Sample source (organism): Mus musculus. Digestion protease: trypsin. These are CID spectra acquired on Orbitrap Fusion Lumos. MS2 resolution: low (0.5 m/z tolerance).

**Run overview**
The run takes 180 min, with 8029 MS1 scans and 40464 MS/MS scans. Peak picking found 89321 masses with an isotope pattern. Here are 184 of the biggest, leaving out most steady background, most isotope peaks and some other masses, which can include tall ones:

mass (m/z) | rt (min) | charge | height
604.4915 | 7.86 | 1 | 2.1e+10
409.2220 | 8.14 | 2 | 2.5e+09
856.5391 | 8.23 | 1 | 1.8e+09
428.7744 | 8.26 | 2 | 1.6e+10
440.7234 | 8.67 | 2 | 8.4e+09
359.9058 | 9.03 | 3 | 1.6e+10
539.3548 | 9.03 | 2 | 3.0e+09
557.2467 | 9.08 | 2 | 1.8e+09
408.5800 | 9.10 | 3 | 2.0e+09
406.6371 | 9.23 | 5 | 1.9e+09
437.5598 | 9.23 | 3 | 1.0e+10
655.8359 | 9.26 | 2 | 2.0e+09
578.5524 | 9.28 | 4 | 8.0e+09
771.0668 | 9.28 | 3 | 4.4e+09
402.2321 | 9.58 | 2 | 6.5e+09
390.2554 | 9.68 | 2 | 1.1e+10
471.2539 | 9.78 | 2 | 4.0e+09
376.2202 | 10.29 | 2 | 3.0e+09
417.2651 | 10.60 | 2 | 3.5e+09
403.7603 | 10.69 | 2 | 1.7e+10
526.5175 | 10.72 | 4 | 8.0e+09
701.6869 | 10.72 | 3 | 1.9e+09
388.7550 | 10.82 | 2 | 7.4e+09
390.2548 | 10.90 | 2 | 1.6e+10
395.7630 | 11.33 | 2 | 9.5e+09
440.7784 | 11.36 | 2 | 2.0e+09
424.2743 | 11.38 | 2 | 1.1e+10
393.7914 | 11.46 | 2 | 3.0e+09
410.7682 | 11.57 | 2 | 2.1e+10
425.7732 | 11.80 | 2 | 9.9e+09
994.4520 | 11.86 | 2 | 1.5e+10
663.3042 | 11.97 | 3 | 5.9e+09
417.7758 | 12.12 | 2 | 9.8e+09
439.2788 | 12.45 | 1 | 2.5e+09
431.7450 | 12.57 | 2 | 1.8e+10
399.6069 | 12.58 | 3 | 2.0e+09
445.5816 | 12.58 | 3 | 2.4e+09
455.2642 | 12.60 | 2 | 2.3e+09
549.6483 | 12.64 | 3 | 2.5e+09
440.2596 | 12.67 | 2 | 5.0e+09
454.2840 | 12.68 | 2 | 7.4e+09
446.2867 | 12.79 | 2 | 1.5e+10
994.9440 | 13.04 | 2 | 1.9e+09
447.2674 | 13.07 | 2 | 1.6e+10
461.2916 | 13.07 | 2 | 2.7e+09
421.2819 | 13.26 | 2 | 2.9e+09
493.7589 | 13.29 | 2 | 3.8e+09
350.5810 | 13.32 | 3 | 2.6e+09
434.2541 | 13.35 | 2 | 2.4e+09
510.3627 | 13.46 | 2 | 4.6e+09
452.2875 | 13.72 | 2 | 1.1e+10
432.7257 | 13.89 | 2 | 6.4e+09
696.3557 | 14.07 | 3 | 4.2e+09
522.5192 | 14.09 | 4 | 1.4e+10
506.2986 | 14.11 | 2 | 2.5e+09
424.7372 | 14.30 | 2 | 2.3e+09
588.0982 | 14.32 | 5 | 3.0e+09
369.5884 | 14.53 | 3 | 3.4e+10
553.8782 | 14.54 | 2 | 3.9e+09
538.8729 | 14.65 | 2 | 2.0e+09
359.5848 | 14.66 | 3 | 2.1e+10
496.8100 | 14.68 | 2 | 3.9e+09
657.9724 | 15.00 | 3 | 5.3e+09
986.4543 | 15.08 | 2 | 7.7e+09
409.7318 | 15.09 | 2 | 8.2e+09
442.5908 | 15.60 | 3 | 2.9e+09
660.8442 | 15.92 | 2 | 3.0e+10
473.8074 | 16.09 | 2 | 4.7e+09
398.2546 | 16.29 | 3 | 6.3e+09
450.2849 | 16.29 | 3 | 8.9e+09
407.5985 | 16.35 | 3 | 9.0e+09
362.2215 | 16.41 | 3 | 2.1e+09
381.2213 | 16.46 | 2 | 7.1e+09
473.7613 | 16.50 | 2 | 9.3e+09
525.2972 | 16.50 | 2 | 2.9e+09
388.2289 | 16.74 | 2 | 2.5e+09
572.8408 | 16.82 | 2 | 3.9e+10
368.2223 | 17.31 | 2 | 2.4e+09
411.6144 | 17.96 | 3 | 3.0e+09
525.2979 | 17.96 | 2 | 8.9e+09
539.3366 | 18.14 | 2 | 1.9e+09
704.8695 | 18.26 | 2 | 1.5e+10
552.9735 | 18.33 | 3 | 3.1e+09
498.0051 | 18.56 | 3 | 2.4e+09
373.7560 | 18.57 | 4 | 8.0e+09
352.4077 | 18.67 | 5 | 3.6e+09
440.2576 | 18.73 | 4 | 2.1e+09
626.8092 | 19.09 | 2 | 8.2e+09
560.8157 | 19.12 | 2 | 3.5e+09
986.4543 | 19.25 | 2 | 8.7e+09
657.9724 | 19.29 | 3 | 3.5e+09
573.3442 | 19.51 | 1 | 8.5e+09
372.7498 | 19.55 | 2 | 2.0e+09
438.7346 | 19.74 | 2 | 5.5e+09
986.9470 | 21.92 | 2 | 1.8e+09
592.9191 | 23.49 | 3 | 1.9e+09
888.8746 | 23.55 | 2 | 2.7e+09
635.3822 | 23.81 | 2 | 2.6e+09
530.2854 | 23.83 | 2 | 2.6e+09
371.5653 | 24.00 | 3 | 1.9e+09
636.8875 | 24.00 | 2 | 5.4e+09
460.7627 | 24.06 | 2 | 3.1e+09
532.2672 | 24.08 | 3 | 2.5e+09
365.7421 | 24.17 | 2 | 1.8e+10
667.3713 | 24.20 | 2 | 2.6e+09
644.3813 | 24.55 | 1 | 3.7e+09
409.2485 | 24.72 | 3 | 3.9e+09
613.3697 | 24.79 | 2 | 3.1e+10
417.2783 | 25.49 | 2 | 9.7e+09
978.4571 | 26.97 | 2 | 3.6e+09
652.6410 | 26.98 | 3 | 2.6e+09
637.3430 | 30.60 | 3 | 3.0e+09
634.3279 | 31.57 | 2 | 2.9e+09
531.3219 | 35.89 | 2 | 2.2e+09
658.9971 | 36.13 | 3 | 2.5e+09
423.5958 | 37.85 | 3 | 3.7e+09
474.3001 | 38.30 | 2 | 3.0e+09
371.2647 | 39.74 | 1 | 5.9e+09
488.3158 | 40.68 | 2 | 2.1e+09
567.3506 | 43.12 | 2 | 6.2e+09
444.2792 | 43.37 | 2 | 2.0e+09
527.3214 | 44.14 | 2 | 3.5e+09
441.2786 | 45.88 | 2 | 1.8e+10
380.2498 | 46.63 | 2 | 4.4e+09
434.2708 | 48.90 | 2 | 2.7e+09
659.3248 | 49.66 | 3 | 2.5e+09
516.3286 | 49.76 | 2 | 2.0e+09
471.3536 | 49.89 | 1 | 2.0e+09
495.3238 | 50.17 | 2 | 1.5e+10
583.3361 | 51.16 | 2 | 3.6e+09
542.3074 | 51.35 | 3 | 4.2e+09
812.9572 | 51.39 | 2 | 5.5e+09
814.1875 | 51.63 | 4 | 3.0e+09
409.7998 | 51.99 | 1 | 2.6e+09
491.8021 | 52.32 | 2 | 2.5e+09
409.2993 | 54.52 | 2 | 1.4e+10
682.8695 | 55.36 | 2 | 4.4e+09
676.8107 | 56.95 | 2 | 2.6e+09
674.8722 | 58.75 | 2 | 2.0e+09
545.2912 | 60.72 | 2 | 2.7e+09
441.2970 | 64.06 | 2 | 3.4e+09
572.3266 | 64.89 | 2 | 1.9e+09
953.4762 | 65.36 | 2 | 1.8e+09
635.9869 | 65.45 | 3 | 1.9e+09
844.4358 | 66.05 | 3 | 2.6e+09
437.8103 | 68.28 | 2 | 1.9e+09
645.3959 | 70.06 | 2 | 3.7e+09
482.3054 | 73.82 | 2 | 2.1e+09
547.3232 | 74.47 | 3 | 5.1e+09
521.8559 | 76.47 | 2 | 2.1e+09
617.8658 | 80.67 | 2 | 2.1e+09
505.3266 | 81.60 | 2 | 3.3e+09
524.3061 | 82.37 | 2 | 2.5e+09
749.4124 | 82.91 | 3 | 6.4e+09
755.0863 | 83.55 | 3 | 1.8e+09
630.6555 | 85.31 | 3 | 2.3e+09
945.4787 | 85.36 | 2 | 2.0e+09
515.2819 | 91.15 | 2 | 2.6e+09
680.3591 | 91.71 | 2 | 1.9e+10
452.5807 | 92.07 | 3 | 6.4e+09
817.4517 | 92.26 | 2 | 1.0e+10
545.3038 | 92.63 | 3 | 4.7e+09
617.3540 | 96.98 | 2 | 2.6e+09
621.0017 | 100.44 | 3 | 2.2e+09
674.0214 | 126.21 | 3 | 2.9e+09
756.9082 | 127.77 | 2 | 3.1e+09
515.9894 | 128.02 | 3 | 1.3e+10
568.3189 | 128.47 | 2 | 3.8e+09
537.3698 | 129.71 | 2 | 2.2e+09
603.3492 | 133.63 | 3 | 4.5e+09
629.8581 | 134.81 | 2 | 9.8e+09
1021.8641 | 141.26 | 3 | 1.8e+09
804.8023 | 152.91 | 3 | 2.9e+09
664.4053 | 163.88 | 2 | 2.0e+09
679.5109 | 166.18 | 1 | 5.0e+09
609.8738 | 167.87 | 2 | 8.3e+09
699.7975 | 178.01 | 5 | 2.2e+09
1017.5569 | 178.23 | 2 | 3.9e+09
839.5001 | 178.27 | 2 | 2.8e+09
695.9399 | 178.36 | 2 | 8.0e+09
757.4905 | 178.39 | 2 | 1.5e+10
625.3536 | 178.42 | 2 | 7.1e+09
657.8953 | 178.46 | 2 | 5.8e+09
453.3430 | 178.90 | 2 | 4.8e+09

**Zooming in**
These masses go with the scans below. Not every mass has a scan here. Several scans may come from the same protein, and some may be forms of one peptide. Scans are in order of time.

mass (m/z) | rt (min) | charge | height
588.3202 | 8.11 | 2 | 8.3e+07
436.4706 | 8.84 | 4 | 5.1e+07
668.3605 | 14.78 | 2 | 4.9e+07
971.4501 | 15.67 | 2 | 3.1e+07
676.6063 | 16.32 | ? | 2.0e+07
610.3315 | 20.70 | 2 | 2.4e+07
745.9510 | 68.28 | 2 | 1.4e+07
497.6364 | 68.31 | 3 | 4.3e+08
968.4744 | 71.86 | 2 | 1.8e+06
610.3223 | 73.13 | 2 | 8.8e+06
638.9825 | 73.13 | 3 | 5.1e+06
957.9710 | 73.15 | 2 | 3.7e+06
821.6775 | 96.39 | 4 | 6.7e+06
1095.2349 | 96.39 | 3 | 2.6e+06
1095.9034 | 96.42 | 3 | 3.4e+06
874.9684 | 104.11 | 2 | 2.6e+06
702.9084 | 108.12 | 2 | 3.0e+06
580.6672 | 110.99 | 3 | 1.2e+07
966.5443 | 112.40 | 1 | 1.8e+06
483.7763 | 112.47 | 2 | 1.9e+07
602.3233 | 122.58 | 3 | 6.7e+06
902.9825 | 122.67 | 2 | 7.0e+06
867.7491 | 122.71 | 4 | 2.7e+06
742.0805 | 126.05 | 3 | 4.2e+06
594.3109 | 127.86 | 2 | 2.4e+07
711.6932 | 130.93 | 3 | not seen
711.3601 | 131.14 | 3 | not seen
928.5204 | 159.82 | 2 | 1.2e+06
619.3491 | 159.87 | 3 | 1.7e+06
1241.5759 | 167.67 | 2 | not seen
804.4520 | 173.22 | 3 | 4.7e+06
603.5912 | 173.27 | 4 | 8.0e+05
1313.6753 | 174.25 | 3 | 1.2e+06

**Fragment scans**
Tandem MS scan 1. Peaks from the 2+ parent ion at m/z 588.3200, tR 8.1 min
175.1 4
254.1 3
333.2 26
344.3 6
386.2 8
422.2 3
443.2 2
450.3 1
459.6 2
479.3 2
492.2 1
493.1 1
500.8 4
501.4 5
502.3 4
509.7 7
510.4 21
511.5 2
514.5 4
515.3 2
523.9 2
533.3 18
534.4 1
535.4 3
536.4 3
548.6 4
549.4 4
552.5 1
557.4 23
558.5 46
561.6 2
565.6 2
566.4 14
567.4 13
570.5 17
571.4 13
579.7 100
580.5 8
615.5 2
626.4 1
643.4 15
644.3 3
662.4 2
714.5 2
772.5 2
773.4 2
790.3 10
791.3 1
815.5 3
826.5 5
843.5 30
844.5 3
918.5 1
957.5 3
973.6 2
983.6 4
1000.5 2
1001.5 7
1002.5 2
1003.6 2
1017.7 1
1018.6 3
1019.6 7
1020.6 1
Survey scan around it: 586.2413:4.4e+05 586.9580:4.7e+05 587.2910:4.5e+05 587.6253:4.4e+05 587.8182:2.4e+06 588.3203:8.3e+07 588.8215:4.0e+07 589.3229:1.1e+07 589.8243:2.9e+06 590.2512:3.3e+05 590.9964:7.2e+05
Fragment assignments:
* 175.1 = y1
* 333.2 = y3
* 533.3 = y5
* 662.4 = y6
* 790.3 = y7
* 386.2 = b1
* 514.5 = b2
* 643.4 = b3
* 714.5 = b4
* 843.5 = b5
* 1001.5 = b7
* 826.5 = b5-NH3
* 983.6 = b7-H2O
* 815.5 = a5
* 579.7 = parent-H2O++
* 534.4 = y5 13C
* 791.3 = y7 13C
* 844.5 = b5 13C
* 1002.5 = b7 13C
Best hit: (tmt)-RQEAEGTR
Estimated confidence: 0.99
Source protein: Amphiphysin (Amph, Q7TQF7)

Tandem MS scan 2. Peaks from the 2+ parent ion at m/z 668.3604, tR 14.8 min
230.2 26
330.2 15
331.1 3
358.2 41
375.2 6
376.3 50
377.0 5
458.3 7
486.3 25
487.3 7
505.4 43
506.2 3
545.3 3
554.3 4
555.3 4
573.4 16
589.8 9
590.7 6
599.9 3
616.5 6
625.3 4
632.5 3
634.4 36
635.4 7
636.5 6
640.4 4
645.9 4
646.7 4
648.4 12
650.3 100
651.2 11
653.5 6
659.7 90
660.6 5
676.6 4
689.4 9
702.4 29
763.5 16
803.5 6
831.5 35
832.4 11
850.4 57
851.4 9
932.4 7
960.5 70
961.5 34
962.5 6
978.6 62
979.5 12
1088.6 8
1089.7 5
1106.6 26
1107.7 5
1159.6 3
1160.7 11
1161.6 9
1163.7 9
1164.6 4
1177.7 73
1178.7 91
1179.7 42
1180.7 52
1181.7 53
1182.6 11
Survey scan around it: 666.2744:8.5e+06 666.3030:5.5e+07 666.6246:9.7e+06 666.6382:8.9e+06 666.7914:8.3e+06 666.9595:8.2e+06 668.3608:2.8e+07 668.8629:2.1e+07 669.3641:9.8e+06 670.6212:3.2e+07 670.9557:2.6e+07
Fragment assignments:
* 376.3 = y1
* 505.4 = y2
* 634.4 = y3
* 763.5 = y4
* 850.4 = y5
* 978.6 = y6
* 358.2 = b1
* 486.3 = b2
* 573.4 = b3
* 702.4 = b4
* 831.5 = b5
* 960.5 = b6
* 555.3 = b3-H2O
* 330.2 = a1
* 458.3 = a2
* 545.3 = a3
* 803.5 = a5
* 932.4 = a6
* 659.7 = parent-H2O++
* 506.2 = y2 13C
* 635.4 = y3 13C
* 851.4 = y5 13C
* 961.5 = b6 13C
* 979.5 = y6 13C
Best hit: (tmt)-QQSEEEK(tmt)
Estimated confidence: 0.99
Source protein: Ubiquitin carboxyl-terminal hydrolase 19 (Usp19, Q3UJD6)

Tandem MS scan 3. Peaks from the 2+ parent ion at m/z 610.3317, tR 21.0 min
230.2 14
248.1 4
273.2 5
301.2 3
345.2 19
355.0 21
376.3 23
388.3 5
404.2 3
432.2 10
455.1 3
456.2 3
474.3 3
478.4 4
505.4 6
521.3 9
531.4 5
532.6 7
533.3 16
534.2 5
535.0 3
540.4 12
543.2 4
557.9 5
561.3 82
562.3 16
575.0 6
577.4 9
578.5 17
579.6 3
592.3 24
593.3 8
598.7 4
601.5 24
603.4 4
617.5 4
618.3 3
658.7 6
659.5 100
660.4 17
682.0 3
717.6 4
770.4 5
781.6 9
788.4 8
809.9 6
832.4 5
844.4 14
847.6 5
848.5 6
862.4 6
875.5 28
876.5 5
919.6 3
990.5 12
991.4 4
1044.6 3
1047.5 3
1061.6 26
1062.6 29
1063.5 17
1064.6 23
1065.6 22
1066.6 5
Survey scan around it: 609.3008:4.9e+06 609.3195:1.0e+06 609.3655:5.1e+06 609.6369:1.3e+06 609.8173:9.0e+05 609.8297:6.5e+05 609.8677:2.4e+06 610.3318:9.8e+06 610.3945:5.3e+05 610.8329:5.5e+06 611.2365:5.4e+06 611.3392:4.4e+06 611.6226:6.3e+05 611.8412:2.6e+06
Fragment assignments:
* 376.3 = y1
* 505.4 = y2
* 562.3 = y3
* 659.5 = y4
* 788.4 = y5
* 875.5 = y6
* 345.2 = b1
* 432.2 = b2
* 561.3 = b3
* 844.4 = b6
* 770.4 = y5-H2O
* 543.2 = b3-H2O
* 404.2 = a2
* 533.3 = a3
* 601.5 = parent-H2O++
* 660.4 = y4 13C
* 876.5 = y6 13C
Best hit: (tmt)-DSEPGEK(tmt)
Estimated confidence: 0.99
Source protein: Swi5-dependent recombination DNA repair protein 1 homolog (Sfr1, Q8BP27)

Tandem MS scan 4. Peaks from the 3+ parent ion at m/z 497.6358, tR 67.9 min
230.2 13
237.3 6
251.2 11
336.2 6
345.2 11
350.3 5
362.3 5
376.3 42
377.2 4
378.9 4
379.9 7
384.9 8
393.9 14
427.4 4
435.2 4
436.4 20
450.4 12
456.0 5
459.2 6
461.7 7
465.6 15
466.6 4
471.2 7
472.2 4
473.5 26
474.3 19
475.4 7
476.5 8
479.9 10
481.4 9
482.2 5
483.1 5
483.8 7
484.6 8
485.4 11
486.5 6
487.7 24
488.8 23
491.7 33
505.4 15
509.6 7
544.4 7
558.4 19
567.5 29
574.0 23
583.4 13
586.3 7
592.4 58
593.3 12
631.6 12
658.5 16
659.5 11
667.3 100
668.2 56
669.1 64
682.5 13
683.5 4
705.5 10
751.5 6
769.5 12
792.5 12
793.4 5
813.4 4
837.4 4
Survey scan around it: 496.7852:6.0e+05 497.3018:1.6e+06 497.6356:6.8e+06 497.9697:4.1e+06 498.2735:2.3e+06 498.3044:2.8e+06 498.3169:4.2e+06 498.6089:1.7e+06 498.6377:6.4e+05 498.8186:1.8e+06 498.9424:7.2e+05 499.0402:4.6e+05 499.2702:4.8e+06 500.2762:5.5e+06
Fragment assignments:
* 376.3 = y1
* 505.4 = y2
* 592.4 = y3
* 705.5 = y4
* 792.5 = y5
* 574.0 = y8++
* 345.2 = b1
* 251.2 = b2++
* 350.3 = b4++
* 393.9 = b5++
* 450.4 = b6++
* 558.4 = b8++
* 583.4 = b3-NH3
* 384.9 = b5-H2O++
* 473.5 = a2
* 491.7 = parent-H2O+++
* 377.2 = y1 13C
* 593.3 = y3 13C
* 793.4 = y5 13C
Best hit: (tmt)-DRVVSLSEK(tmt)
Estimated confidence: 0.99
Source protein: Calsequestrin-2 (Casq2, O09161)

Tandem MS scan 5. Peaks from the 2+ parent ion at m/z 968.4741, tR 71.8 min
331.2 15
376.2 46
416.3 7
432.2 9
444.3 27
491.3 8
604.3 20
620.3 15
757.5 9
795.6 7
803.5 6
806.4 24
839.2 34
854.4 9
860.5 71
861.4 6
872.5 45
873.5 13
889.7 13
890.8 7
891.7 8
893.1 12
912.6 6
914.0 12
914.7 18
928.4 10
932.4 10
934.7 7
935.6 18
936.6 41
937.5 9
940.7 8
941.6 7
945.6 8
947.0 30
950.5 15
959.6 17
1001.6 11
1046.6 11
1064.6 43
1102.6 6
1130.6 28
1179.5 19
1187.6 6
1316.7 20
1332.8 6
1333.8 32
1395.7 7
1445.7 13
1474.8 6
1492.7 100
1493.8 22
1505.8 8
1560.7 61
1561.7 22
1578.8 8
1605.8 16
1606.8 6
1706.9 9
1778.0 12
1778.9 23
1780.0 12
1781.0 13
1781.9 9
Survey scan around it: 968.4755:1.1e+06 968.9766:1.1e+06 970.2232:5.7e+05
Fragment assignments:
* 376.2 = y1
* 491.3 = y2
* 620.3 = y3
* 806.4 = y5
* 935.6 = y6
* 1064.6 = y7
* 1179.5 = y8
* 1395.7 = y10
* 1492.7 = y11
* 1605.8 = y12
* 803.5 = y12++
* 331.2 = b1
* 444.3 = b2
* 757.5 = b5
* 872.5 = b6
* 1001.6 = b7
* 1130.6 = b8
* 1187.6 = b9
* 1316.7 = b10
* 1445.7 = b11
* 1560.7 = b12
* 1046.6 = y7-H2O
* 1474.8 = y11-H2O
* 416.3 = a2
* 1102.6 = a8
* 959.6 = parent-H2O++
* 873.5 = b6 13C
* 1493.8 = y11 13C
* 1561.7 = b12 13C
* 1606.8 = y12 13C
Best hit: (tmt)-TLPSEDEEGEEDK(tmt)
Estimated confidence: 0.99
Source protein: Nesprin-1 (Syne1, Q6ZWR6)

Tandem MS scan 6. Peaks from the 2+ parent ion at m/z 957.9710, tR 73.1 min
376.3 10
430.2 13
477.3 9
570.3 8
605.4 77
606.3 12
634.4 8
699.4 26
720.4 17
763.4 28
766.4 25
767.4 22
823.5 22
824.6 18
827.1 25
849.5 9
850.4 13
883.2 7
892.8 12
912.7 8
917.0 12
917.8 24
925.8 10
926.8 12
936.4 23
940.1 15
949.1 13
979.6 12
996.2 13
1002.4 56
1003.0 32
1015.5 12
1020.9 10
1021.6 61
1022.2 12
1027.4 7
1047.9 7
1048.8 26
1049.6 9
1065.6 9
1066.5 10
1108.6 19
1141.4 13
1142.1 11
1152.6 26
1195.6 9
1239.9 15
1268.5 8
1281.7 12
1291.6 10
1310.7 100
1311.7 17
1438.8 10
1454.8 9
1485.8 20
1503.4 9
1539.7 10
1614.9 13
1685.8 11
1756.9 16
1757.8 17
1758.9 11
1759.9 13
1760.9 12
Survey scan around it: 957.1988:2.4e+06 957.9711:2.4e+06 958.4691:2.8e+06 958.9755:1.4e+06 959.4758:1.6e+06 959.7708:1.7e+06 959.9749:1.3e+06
Fragment assignments:
* 376.3 = y1
* 477.3 = y2
* 605.4 = y4
* 720.4 = y5
* 849.5 = y6
* 936.4 = y7
* 1065.6 = y8
* 1152.6 = y9
* 1281.7 = y10
* 1485.8 = y12
* 1614.9 = y13
* 430.2 = b2
* 634.4 = b4
* 763.4 = b5
* 850.4 = b6
* 979.6 = b7
* 1066.5 = b8
* 1195.6 = b9
* 1310.7 = b10
* 1438.8 = b12
* 1539.7 = b13
* 949.1 = parent-H2O++
* 1311.7 = b10 13C
Best hit: (tmt)-AEGFESESEDGATK(tmt)
Estimated confidence: 0.99
Source protein: Ankyrin-2 (Ank2, Q8C8R3)

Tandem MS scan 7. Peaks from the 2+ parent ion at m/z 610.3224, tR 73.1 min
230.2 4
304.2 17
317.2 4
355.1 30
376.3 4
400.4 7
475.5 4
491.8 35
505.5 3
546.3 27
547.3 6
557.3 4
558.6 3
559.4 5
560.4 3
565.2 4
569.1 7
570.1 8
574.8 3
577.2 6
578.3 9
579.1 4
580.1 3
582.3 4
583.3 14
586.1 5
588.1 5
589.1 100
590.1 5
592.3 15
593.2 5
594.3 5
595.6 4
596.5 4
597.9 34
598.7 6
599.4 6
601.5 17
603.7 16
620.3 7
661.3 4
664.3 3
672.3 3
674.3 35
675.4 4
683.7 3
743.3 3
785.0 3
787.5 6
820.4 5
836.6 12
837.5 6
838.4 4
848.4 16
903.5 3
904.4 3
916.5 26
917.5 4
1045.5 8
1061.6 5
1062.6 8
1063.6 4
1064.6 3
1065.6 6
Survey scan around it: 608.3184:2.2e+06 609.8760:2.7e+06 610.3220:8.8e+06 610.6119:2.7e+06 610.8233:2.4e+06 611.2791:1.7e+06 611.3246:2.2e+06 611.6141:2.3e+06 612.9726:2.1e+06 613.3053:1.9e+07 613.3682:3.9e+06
Fragment assignments:
* 304.2 = y2
* 546.3 = y4
* 661.3 = y5
* 903.5 = y7
* 317.2 = b1
* 559.4 = b3
* 674.3 = b4
* 787.5 = b5
* 916.5 = b6
* 1045.5 = b7
* 601.5 = parent-H2O++
* 547.3 = y4 13C
* 675.4 = b4 13C
* 917.5 = b6 13C
Best hit: (tmt)-SIEDIEER
Estimated confidence: 0.98
Source protein: Nesprin-1 (Syne1, Q6ZWR6)

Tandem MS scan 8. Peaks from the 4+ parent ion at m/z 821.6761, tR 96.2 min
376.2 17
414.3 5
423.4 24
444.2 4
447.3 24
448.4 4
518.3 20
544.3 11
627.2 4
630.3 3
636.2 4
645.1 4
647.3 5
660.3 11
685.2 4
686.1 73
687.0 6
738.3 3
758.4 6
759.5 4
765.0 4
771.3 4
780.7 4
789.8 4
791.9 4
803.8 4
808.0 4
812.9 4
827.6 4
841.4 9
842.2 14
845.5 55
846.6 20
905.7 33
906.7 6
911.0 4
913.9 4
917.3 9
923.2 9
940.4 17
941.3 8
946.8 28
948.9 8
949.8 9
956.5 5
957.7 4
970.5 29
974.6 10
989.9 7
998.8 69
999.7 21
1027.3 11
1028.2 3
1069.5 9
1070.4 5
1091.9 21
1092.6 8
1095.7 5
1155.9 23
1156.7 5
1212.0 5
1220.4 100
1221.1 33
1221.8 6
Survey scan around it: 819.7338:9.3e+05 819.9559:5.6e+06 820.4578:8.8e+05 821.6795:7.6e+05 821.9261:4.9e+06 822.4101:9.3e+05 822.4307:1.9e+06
Fragment assignments:
* 376.2 = y1
* 447.3 = y2
* 518.3 = y3
* 647.3 = y4
* 845.5 = y6
* 423.4 = y6++
* 974.6 = y7
* 544.3 = b4
* 686.1 = b10++
* 791.9 = b12++
* 841.4 = b13++
* 905.7 = b14++
* 998.8 = b16++
* 1027.3 = b17++
* 1091.9 = b18++
* 1220.4 = b20++
* 940.4 = b15-NH3++ or b15-H2O++
* 1155.9 = b19++ or y18-H2O++
* 448.4 = y2 13C
* 846.6 = y6 13C
Best hit: (tmt)-GEGAPGEEGK(tmt)PDVQSVGEQEPTEAAK(tmt)
Estimated confidence: 0.99
Source protein: Zinc finger CCCH domain-containing protein 18 (Zc3h18, Q0P678)

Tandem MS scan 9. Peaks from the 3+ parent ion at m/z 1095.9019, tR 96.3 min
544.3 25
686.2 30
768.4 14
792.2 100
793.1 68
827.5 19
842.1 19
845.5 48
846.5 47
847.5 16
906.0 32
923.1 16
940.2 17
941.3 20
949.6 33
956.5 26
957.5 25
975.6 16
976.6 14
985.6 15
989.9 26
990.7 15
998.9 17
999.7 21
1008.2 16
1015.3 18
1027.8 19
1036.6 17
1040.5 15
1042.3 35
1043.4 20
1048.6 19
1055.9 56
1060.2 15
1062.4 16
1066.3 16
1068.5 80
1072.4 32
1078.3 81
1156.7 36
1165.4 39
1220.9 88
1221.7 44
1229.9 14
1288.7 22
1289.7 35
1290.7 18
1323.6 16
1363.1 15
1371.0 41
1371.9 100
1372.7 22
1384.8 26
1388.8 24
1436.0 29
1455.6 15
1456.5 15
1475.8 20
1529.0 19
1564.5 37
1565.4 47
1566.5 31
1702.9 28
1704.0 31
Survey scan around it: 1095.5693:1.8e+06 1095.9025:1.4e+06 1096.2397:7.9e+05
Fragment assignments:
* 845.5 = y6
* 1288.7 = y10
* 1702.9 = y14
* 1165.4 = y18++
* 1229.9 = y19++
* 544.3 = b4
* 827.5 = b7
* 956.5 = b8
* 686.2 = b10++
* 792.2 = b12++
* 906.0 = b14++
* 949.6 = b15++
* 998.9 = b16++
* 1027.8 = b17++
* 1220.9 = b20++
* 1455.6 = b25++
* 1371.0 = y22++ or b10
* 1704.0 = y14 13C
Best hit: (tmt)-GEGAPGEEGK(tmt)PDVQ(deam)SVGEQEPTEAAK(tmt) selected as M+1
Estimated confidence: 0.40
Alternatives: something else (0.60)
Source protein: Zinc finger CCCH domain-containing protein 18 (Zc3h18, Q0P678), if the peptide is right

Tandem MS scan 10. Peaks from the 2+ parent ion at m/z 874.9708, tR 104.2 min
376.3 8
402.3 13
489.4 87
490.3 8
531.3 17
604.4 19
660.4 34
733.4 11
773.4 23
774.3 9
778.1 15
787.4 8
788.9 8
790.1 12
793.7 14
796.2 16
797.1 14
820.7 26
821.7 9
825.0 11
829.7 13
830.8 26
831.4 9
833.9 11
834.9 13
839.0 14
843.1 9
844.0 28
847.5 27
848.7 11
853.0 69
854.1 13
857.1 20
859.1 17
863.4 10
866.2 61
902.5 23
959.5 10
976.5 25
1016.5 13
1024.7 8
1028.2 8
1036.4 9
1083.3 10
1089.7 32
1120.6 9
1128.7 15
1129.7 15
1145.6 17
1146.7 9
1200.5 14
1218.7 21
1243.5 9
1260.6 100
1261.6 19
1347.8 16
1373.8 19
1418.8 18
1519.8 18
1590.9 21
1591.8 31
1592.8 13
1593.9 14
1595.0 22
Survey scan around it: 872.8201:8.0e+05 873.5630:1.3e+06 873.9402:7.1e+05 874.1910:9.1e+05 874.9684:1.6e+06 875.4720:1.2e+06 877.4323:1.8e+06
Fragment assignments:
* 376.3 = y1
* 489.4 = y2
* 604.4 = y3
* 733.4 = y4
* 847.5 = y5
* 976.5 = y6
* 1089.7 = y7
* 1218.7 = y8
* 1347.8 = y9
* 1418.8 = y10
* 402.3 = b2
* 531.3 = b3
* 660.4 = b4
* 773.4 = b5
* 902.5 = b6
* 1016.5 = b7
* 1145.6 = b8
* 1260.6 = b9
* 1373.8 = b10
* 959.5 = y6-NH3
* 1128.7 = b8-NH3
* 1243.5 = b9-NH3
* 866.2 = parent-H2O++
* 490.3 = y2 13C
* 774.3 = b5 13C
* 848.7 = y5 13C
* 1146.7 = b8 13C
* 1261.6 = b9 13C
Best hit: (tmt)-TAEELENEDLK(tmt)
Estimated confidence: 0.99
Source protein: SEC14-like protein 1 (Sec14l1, A8Y5H7)

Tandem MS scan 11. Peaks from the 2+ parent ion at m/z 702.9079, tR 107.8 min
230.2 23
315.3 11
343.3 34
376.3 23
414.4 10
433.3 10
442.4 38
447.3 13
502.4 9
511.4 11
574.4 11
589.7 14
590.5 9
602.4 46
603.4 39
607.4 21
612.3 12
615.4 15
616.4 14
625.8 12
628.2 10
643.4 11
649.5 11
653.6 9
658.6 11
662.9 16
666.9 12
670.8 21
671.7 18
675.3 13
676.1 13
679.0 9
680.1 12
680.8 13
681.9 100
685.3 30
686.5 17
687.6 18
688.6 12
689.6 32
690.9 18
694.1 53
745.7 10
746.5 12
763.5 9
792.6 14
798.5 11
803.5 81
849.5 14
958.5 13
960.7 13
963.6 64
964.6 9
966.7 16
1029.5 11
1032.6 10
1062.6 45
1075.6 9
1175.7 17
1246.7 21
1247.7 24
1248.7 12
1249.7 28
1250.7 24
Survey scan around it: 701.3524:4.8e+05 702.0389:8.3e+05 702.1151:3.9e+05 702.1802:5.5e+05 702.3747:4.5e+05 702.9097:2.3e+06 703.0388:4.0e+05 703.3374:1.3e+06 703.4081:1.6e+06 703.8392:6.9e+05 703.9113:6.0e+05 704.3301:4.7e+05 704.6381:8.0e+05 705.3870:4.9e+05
Fragment assignments:
* 376.3 = y1
* 447.3 = y2
* 607.4 = y3
* 803.5 = y5
* 963.6 = y6
* 1062.6 = y7
* 343.3 = b1
* 442.4 = b2
* 602.4 = b3
* 798.5 = b5
* 958.5 = b6
* 1029.5 = b7
* 315.3 = a1
* 414.4 = a2
* 574.4 = a3
* 694.1 = parent-H2O++
* 964.6 = y6 13C
Best hit: (tmt)-LVC(cam)PVC(cam)AK(tmt)
Estimated confidence: 0.99
Source protein: Ubiquitin carboxyl-terminal hydrolase 19 (Usp19, Q3UJD6)

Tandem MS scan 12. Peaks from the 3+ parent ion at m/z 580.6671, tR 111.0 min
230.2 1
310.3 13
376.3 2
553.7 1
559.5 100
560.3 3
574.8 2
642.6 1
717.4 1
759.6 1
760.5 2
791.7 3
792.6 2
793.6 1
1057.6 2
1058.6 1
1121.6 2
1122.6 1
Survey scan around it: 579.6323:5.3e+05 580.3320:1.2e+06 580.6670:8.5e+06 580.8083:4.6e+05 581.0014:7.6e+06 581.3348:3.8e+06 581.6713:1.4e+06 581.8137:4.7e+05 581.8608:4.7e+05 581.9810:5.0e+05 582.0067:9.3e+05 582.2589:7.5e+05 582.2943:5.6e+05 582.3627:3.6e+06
Fragment assignments:
* 376.3 = y1
* 310.3 = y3++
* 760.5 = b5
* 1121.6 = b8
* 1122.6 = b8 13C
Best hit: (tmt)-NIGFVM(ox)VDSRK(tmt)
Estimated confidence: 0.90
Source protein: Calsequestrin-2 (Casq2, O09161)

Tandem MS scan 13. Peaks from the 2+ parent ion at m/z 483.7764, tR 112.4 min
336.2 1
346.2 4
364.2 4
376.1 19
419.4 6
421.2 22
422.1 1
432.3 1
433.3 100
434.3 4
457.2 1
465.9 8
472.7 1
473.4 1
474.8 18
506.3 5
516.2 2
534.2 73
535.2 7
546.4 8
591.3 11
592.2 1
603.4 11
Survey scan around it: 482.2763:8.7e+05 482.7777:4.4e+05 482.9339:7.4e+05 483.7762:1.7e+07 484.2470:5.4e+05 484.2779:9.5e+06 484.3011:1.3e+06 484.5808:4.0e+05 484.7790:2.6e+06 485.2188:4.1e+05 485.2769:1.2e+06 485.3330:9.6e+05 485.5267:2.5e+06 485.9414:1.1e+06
Fragment assignments:
* 433.3 = y2
* 546.4 = y3
* 603.4 = y4
* 419.4 = y6++
* 364.2 = b3
* 421.2 = b4
* 534.2 = b5
* 591.3 = b6
* 346.2 = b3-H2O
* 506.3 = a5
* 376.1 = y1 or y5++
* 474.8 = parent-H2O++
* 422.1 = b4 13C
* 434.3 = y2 13C
* 535.2 = b5 13C
* 592.2 = b6 13C
Best hit: (ac)-SSFGIGK(tmt)
Estimated confidence: 0.99
Source protein: Echinoderm microtubule-associated protein-like 2 (Eml2, Q7TNG5)

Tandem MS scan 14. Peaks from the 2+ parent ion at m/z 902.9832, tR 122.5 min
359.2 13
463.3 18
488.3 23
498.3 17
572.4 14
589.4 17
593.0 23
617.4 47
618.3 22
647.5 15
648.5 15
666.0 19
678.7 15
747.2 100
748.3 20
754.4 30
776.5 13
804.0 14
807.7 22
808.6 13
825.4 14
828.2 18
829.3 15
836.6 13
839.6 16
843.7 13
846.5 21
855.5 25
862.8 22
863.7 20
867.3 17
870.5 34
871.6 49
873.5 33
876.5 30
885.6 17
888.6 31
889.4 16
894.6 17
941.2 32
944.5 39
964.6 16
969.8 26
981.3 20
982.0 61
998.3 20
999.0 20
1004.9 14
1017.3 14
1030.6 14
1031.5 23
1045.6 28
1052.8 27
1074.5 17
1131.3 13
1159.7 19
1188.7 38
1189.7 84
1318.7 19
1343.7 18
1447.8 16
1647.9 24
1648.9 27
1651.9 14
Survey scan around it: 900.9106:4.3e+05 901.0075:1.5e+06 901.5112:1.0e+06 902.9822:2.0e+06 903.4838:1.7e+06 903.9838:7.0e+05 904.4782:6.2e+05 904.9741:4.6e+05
Fragment assignments:
* 463.3 = y2
* 647.5 = y4
* 776.5 = y5
* 1188.7 = y9
* 359.2 = b1
* 488.3 = b2
* 617.4 = b3
* 888.6 = y6-NH3
* 589.4 = a3
* 618.3 = b3 13C
* 889.4 = y6-NH3 13C
Best hit: (tmt)-EEEPSVEEALSK(tmt)
Estimated confidence: 0.90
Source protein: Beta-adducin (Add2, Q9QYB8)

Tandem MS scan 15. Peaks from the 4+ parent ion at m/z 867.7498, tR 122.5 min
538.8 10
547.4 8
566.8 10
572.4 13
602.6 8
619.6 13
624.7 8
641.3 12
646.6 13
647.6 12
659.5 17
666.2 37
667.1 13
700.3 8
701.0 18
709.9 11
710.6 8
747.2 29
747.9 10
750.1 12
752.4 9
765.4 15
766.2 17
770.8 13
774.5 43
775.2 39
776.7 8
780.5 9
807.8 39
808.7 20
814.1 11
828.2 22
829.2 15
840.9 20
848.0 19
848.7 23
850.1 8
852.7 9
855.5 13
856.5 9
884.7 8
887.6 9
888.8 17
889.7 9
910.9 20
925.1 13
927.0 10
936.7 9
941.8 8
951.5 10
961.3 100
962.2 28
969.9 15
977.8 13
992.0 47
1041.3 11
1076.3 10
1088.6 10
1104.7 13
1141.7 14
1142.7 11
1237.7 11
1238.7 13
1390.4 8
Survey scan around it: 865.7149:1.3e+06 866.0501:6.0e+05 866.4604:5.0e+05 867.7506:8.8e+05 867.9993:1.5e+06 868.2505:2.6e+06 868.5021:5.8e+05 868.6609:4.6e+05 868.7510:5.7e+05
Fragment assignments:
* 547.4 = y3
* 646.6 = y4
* 1141.7 = y9
* 848.0 = y12++
* 641.3 = y14+++
* 1076.3 = y16++
* 884.7 = y21+++
* 566.8 = b6++
* 602.6 = b7++
* 659.5 = b8++
* 709.9 = b9++
* 774.5 = b10++
* 887.6 = b12++
* 776.7 = b15+++
* 961.3 = y14++ or y23+++
* 1142.7 = y9 13C
Best hit: (tmt)-K(tmt)TEVSEANTEPEPVK(tmt)PEGLVVNGK(tmt)
Estimated confidence: 0.99
Source protein: Beta-adducin (Add2, Q9QYB8)

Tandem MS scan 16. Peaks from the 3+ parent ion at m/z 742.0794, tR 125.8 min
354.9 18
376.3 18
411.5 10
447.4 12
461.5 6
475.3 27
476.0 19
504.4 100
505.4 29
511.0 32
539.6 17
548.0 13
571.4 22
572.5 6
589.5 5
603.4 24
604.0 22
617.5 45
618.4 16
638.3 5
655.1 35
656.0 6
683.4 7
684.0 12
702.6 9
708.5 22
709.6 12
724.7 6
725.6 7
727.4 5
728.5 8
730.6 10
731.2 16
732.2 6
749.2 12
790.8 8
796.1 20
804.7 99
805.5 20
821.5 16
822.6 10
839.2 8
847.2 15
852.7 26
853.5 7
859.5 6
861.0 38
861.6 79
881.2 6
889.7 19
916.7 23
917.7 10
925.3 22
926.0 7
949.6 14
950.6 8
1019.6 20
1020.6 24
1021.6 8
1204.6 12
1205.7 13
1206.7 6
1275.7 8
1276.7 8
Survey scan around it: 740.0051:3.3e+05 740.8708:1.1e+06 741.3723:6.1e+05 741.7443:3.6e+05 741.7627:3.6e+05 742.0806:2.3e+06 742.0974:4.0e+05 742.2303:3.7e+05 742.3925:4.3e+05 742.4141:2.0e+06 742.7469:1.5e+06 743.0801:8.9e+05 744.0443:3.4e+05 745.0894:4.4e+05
Fragment assignments:
* 376.3 = y1
* 447.4 = y2
* 504.4 = y3
* 617.5 = y4
* 859.5 = y6
* 916.7 = y7
* 1019.6 = y8
* 1204.6 = y10
* 1275.7 = y11
* 638.3 = y11++
* 702.6 = y12++
* 571.4 = b3
* 708.5 = b4
* 354.9 = b4++
* 821.5 = b5
* 411.5 = b5++
* 949.6 = b6
* 475.3 = b6++
* 1020.6 = b7
* 511.0 = b7++
* 539.6 = b8++
* 1205.7 = b9
* 655.1 = b10++
* 683.4 = b11++
* 804.7 = b13++
* 861.0 = b14++
* 889.7 = b15++
* 727.4 = y5-H2O
* 728.5 = y5-NH3
* 925.3 = b16++ or y16-NH3++
* 505.4 = y3 13C
* 572.5 = b3 13C
* 618.4 = y4 13C
* 709.6 = b4 13C
* 822.6 = b5 13C
* 917.7 = y7 13C
* 950.6 = b6 13C
* 1021.6 = b7 13C
* 1206.7 = b9 13C
* 1276.7 = y11 13C
Best hit: (tmt)-EIVHIQAGQCGNQIGAK(tmt)
Estimated confidence: 0.70
Alternatives: (tmt)-EIVHLQAGQCGNQIGAK(tmt) (0.30)
The sequence fits with Ile and with Leu.
Source protein: Tubulin beta-5 chain (Tubb5, P99024) (or a close relative)

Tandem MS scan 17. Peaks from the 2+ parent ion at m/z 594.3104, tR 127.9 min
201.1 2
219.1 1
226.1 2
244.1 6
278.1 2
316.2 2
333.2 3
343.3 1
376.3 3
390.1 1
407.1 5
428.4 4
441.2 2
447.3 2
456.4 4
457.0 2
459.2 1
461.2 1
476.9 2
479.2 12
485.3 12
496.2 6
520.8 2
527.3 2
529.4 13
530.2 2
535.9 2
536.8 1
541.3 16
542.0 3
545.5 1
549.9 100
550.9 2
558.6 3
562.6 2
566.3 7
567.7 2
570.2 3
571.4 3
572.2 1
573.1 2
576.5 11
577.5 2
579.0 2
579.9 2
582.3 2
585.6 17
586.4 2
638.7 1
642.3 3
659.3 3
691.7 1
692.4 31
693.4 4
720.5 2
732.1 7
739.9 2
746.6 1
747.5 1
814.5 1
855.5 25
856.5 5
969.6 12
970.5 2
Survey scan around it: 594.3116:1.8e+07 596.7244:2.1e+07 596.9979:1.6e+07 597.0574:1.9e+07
Fragment assignments:
* 333.2 = y3
* 496.2 = y4
* 659.3 = y5
* 529.4 = b3
* 692.4 = b4
* 855.5 = b5
* 969.6 = b6
* 479.2 = y4-NH3
* 642.3 = y5-NH3
* 585.6 = parent-H2O++
* 530.2 = b3 13C
* 693.4 = b4 13C
* 856.5 = b5 13C
* 970.5 = b6 13C
Best hit: (tmt)-ISVYYNEA
Estimated confidence: 0.99
Source protein: Tubulin beta-5 chain (Tubb5, P99024) (or a close relative)

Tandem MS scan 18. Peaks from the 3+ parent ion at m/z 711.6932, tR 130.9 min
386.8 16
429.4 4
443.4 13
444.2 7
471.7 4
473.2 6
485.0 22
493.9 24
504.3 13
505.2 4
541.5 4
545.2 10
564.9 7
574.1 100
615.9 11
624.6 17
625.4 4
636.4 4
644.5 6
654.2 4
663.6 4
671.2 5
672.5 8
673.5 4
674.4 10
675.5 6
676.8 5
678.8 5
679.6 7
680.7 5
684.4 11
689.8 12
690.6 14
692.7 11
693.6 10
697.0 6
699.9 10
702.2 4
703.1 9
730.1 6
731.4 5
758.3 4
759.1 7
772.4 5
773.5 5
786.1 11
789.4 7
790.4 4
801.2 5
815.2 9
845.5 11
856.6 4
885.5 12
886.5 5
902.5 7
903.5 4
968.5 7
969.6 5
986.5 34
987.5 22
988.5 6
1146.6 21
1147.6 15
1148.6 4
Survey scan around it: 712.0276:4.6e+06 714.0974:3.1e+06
Fragment assignments:
* 504.3 = y4
* 674.4 = y6
* 789.4 = y7
* 902.5 = y8
* 1146.6 = y10
* 574.1 = y10++
* 624.6 = y11++
* 386.8 = b4++
* 885.5 = b5
* 986.5 = b6
* 493.9 = b6++
* 815.2 = b12++
* 968.5 = b6-H2O
* 505.2 = y4 13C
* 790.4 = y7 13C
* 886.5 = b5 13C
* 903.5 = y8 13C
* 969.6 = b6-H2O 13C
* 987.5 = b6 13C
* 1147.6 = y10 13C
Best hit: (tmt)-FHEEITP(ox)MLDGITNNR selected as M+1
Estimated confidence: 0.50
Alternatives: (tmt)-FHEEITPM(ox)LDGITNNR selected as M+1 (0.50)
The doubt is over which residue is modified.
Source protein: Rod cGMP-specific 3',5'-cyclic phosphodiesterase subunit alpha (Pde6a, P27664)

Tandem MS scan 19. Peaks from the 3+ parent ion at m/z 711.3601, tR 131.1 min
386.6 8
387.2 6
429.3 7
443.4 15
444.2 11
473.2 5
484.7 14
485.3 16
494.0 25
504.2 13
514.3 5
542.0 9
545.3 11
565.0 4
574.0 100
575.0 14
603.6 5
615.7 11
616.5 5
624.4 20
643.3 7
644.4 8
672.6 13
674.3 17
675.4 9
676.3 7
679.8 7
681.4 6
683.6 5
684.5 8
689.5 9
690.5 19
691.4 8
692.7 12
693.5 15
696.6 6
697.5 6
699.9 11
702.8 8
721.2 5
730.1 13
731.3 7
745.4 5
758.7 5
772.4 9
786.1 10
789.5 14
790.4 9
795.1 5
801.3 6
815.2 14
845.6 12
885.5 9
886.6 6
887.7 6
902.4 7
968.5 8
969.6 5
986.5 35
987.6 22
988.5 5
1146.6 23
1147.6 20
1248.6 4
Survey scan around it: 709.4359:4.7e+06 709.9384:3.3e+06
Fragment assignments:
* 504.2 = y4
* 674.3 = y6
* 789.5 = y7
* 902.4 = y8
* 1146.6 = y10
* 574.0 = y10++
* 624.4 = y11++
* 745.4 = y13++
* 514.3 = b2
* 643.3 = b3
* 772.4 = b4
* 885.5 = b5
* 986.5 = b6
* 494.0 = b6++
* 672.6 = b9++
* 730.1 = b10++
* 815.2 = b12++
* 968.5 = b6-H2O
* 443.4 = b5++ or y8-NH3++
* 675.4 = y6 13C
* 790.4 = y7 13C
* 886.6 = b5 13C
* 969.6 = b6-H2O 13C
* 987.6 = b6 13C
* 1147.6 = y10 13C
Best hit: (tmt)-FHEEITPM(ox)LDGITNNR
Estimated confidence: 0.99
Source protein: Rod cGMP-specific 3',5'-cyclic phosphodiesterase subunit alpha (Pde6a, P27664)

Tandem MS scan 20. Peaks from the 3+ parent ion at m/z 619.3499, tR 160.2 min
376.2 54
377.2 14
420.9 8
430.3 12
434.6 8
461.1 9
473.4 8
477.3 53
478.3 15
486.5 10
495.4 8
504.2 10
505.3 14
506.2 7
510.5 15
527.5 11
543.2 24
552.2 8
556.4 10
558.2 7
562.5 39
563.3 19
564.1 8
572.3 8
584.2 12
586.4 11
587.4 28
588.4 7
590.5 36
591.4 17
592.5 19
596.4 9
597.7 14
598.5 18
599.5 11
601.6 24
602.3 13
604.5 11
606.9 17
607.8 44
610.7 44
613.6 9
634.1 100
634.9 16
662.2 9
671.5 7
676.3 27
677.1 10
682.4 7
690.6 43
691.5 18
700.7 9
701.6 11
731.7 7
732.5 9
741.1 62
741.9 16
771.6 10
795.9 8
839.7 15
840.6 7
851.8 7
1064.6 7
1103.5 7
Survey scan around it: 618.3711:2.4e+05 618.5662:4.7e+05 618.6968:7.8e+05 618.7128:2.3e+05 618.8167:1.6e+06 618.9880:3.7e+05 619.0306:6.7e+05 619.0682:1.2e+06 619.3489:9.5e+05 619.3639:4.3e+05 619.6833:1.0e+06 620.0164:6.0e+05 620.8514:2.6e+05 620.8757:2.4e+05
Fragment assignments:
* 376.2 = y1
* 477.3 = y2
* 590.5 = y3
* 473.4 = b3
* 586.4 = b4
* 771.6 = b6
* 495.4 = b8++
* 1103.5 = b9
* 552.2 = b9++
* 634.1 = b10++
* 690.6 = b11++
* 741.1 = b12++
* 572.3 = y3-H2O
* 420.9 = b7-H2O++
* 486.5 = b8-H2O++
* 543.2 = y7++ or b9-H2O++
* 613.6 = parent-H2O+++
* 377.2 = y1 13C
* 478.3 = y2 13C
* 591.4 = y3 13C
Best hit: (tmt)-TAAIANSMNYLTK(tmt)
Estimated confidence: 0.95
Source protein: UDP-glucose:glycoprotein glucosyltransferase 1 (Uggt1, Q6P5E4)

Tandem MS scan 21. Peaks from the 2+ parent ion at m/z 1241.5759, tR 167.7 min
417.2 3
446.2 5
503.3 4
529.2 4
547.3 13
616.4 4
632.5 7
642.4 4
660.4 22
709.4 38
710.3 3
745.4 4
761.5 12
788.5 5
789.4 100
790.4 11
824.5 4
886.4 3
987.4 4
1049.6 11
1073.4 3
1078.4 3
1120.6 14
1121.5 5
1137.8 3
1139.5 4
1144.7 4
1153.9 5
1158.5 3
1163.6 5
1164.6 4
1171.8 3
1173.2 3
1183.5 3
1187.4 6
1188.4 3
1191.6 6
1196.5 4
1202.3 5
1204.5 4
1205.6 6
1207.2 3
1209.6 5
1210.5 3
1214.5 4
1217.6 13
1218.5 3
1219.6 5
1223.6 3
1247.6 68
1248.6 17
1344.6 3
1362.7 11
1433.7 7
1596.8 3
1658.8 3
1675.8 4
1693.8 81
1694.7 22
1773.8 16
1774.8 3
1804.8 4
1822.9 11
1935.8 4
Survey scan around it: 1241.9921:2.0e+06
Fragment assignments:
* 417.2 = y3
* 709.4 = y5
* 824.5 = y6
* 987.4 = y7
* 1247.6 = y9
* 1362.7 = y10
* 1433.7 = y11
* 1596.8 = y12
* 1693.8 = y13
* 1822.9 = y14
* 1935.8 = y15
* 446.2 = b2
* 547.3 = b3
* 660.4 = b4
* 789.4 = b5
* 886.4 = b6
* 1049.6 = b7
* 1120.6 = b8
* 1658.8 = b12
* 1773.8 = b13
* 1344.6 = y10-H2O
* 1675.8 = y13-H2O
* 1804.8 = y14-H2O
* 642.4 = b4-H2O
* 1217.6 = b9-H2O
* 632.5 = a4
* 761.5 = a5
* 710.3 = y5 13C
* 790.4 = b5 13C
* 1121.5 = b8 13C
* 1218.5 = b9-H2O 13C
* 1248.6 = y9 13C
* 1694.7 = y13 13C
* 1774.8 = b13 13C
Best hit: (tmt)-DTTLEPYADPYYDYEIER
Estimated confidence: 0.99
Source protein: Zinc finger CCCH domain-containing protein 18 (Zc3h18, Q0P678)

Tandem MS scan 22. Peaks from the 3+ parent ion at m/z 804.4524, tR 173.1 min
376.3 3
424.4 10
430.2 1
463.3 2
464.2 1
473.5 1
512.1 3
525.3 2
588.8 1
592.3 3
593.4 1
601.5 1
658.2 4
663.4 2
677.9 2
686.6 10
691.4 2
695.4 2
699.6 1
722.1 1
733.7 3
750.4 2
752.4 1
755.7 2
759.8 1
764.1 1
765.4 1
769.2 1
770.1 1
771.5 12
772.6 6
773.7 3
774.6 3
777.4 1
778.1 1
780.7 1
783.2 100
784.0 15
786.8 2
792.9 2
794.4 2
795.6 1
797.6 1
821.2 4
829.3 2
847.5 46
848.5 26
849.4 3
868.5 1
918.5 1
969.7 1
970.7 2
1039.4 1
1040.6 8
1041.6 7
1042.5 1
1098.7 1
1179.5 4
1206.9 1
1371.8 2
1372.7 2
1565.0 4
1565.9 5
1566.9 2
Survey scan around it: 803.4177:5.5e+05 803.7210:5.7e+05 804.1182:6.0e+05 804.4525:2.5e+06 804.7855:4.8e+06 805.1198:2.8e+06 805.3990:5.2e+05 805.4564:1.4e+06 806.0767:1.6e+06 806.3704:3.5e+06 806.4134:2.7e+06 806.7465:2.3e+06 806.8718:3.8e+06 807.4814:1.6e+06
Fragment assignments:
* 376.3 = y1
* 463.3 = y2
* 592.3 = y3
* 847.5 = y6
* 424.4 = y6++
* 686.6 = y11++
* 821.2 = y14++
* 771.5 = b5
* 1040.6 = b8
* 733.7 = b12++
* 1565.0 = b13
* 783.2 = b13++
* 593.4 = y3 13C
* 848.5 = y6 13C
Best hit: (tmt)-SVIEIPTAPVDNVPSAESK(tmt)
Estimated confidence: 0.99
Source protein: Ankyrin-2 (Ank2, Q8C8R3)

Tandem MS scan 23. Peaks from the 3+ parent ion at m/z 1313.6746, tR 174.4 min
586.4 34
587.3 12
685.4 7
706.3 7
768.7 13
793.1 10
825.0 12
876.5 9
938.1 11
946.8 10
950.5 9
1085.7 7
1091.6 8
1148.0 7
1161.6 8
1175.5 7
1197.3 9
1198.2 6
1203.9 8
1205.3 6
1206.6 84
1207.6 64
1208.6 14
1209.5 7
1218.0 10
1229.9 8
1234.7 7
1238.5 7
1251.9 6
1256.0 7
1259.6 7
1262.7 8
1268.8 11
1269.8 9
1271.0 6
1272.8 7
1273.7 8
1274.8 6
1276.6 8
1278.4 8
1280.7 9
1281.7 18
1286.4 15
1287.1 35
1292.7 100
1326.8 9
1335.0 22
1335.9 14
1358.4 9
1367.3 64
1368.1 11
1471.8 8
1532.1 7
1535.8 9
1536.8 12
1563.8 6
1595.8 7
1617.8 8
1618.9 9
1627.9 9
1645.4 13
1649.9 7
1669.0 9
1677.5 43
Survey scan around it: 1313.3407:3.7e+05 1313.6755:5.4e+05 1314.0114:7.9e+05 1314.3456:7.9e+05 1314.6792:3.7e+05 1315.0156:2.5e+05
Fragment assignments:
* 586.4 = y3
* 685.4 = y4
* 950.5 = y6
* 1536.8 = y11
* 1649.9 = y12
* 1161.6 = y18++
* 1218.0 = y19++
* 1367.3 = y22++
* 706.3 = b4
* 876.5 = b6
* 1091.6 = b8
* 1206.6 = b9
* 1617.8 = b13
* 1563.8 = b26++
* 1627.9 = b27++
* 1677.5 = b28++
* 1358.4 = y22-H2O++
* 1618.9 = b27-H2O++
* 587.3 = y3 13C
* 1207.6 = b9 13C
Best hit: (tmt)-GQYQGLSQDPNSLSNLDQDLPNN(deam)M(ox)IHQVPIK(tmt)
Estimated confidence: 0.25
Alternatives: (tmt)-GQYQGLSQDPNSLSNLDQDLPN(deam)NM(ox)IHQVPIK(tmt) (0.20); (tmt)-GQYQGLSQDPNSLSN(deam)LDQDLPNNM(ox)IHQVPIK(tmt) (0.20); (tmt)-GQYQGLSQDPNSLSNLDQ(deam)DLPNNM(ox)IHQVPIK(tmt) (0.10); something else (0.25)
The doubt is over which residue is modified.
Source protein: UDP-glucose:glycoprotein glucosyltransferase 1 (Uggt1, Q6P5E4), if the peptide is right

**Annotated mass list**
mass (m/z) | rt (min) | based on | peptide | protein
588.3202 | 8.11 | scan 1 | (tmt)-RQEAEGTR | Amph
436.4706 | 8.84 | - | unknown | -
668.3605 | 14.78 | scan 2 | (tmt)-QQSEEEK(tmt) | Usp19
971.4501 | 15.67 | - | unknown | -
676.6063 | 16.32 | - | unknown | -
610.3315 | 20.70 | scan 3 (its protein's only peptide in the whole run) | (tmt)-DSEPGEK(tmt) | Sfr1 (rests on one peptide)
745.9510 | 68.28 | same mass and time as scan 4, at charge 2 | (tmt)-DRVVSLSEK(tmt) | Casq2
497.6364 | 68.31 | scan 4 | (tmt)-DRVVSLSEK(tmt) | Casq2
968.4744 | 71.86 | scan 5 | (tmt)-TLPSEDEEGEEDK(tmt) | Syne1
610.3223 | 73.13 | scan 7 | (tmt)-SIEDIEER | Syne1
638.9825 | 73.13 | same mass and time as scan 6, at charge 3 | (tmt)-AEGFESESEDGATK(tmt) | Ank2
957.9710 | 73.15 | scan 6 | (tmt)-AEGFESESEDGATK(tmt) | Ank2
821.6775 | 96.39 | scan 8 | (tmt)-GEGAPGEEGK(tmt)PDVQSVGEQEPTEAAK(tmt) | Zc3h18
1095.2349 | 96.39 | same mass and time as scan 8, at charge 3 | (tmt)-GEGAPGEEGK(tmt)PDVQSVGEQEPTEAAK(tmt) | Zc3h18
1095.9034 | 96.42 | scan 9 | (tmt)-GEGAPGEEGK(tmt)PDVQ(deam)SVGEQEPTEAAK(tmt) selected as M+1 (only a guess) | Zc3h18, if the peptide is right
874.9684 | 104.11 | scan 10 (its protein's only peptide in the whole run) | (tmt)-TAEELENEDLK(tmt) | Sec14l1 (rests on one peptide)
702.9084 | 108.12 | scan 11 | (tmt)-LVC(cam)PVC(cam)AK(tmt) | Usp19
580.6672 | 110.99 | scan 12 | (tmt)-NIGFVM(ox)VDSRK(tmt) | Casq2
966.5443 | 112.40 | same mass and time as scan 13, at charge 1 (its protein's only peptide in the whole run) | (ac)-SSFGIGK(tmt) | Eml2 (rests on one peptide)
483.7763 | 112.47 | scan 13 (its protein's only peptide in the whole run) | (ac)-SSFGIGK(tmt) | Eml2 (rests on one peptide)
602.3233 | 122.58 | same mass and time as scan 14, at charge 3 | (tmt)-EEEPSVEEALSK(tmt) | Add2
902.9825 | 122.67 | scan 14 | (tmt)-EEEPSVEEALSK(tmt) | Add2
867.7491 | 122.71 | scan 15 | (tmt)-K(tmt)TEVSEANTEPEPVK(tmt)PEGLVVNGK(tmt) | Add2
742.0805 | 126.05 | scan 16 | (tmt)-EIVHIQAGQCGNQIGAK(tmt) (I or L uncertain) | Tubb5 (or a close relative)
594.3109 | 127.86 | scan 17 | (tmt)-ISVYYNEA | Tubb5 (or a close relative)
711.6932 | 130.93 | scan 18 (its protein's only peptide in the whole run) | (tmt)-FHEEITP(ox)MLDGITNNR selected as M+1 (site uncertain) | Pde6a (rests on one peptide)
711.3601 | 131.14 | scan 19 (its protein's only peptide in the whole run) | (tmt)-FHEEITPM(ox)LDGITNNR | Pde6a (rests on one peptide)
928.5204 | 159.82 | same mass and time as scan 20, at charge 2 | (tmt)-TAAIANSMNYLTK(tmt) | Uggt1
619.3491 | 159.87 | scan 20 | (tmt)-TAAIANSMNYLTK(tmt) | Uggt1
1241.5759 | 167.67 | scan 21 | (tmt)-DTTLEPYADPYYDYEIER | Zc3h18
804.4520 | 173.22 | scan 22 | (tmt)-SVIEIPTAPVDNVPSAESK(tmt) | Ank2
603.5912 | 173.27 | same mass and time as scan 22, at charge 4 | (tmt)-SVIEIPTAPVDNVPSAESK(tmt) | Ank2
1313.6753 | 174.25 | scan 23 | (tmt)-GQYQGLSQDPNSLSNLDQDLPNN(deam)M(ox)IHQVPIK(tmt) (only a guess) | Uggt1, if the peptide is right

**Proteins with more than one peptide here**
- Scans 2 and 11: 2 peptides of Ubiquitin carboxyl-terminal hydrolase 19 (Usp19, Q3UJD6). These scans cover residues 696-703 and 840-846 of its 1360 residues.
- Scans 4 and 12: 2 peptides of Calsequestrin-2 (Casq2, O09161). These scans cover residues 32-40 and 88-98 of its 415 residues.
- Scans 5 and 7: 2 peptides of Nesprin-1 (Syne1, Q6ZWR6). These scans cover residues 1991-1998 and 8305-8317 of its 8799 residues.
- Scans 6 and 22: 2 peptides of Ankyrin-2 (Ank2, Q8C8R3). These scans cover residues 3236-3254 and 3374-3387 of its 3898 residues.
- Scans 8 and 21: 2 peptides of Zinc finger CCCH domain-containing protein 18 (Zc3h18, Q0P678). These scans cover residues 155-180 and 357-374 of its 948 residues. Scan 9 may belong here too.
- Scans 14 and 15: 2 peptides of Beta-adducin (Add2, Q9QYB8). These scans cover residues 628-663 of its 725 residues.
- Scans 16 and 17: 2 peptides of Tubulin beta-5 chain (Tubb5, P99024). These scans cover residues 3-19 and 47-54 of its 444 residues. Each could also come from a close relative.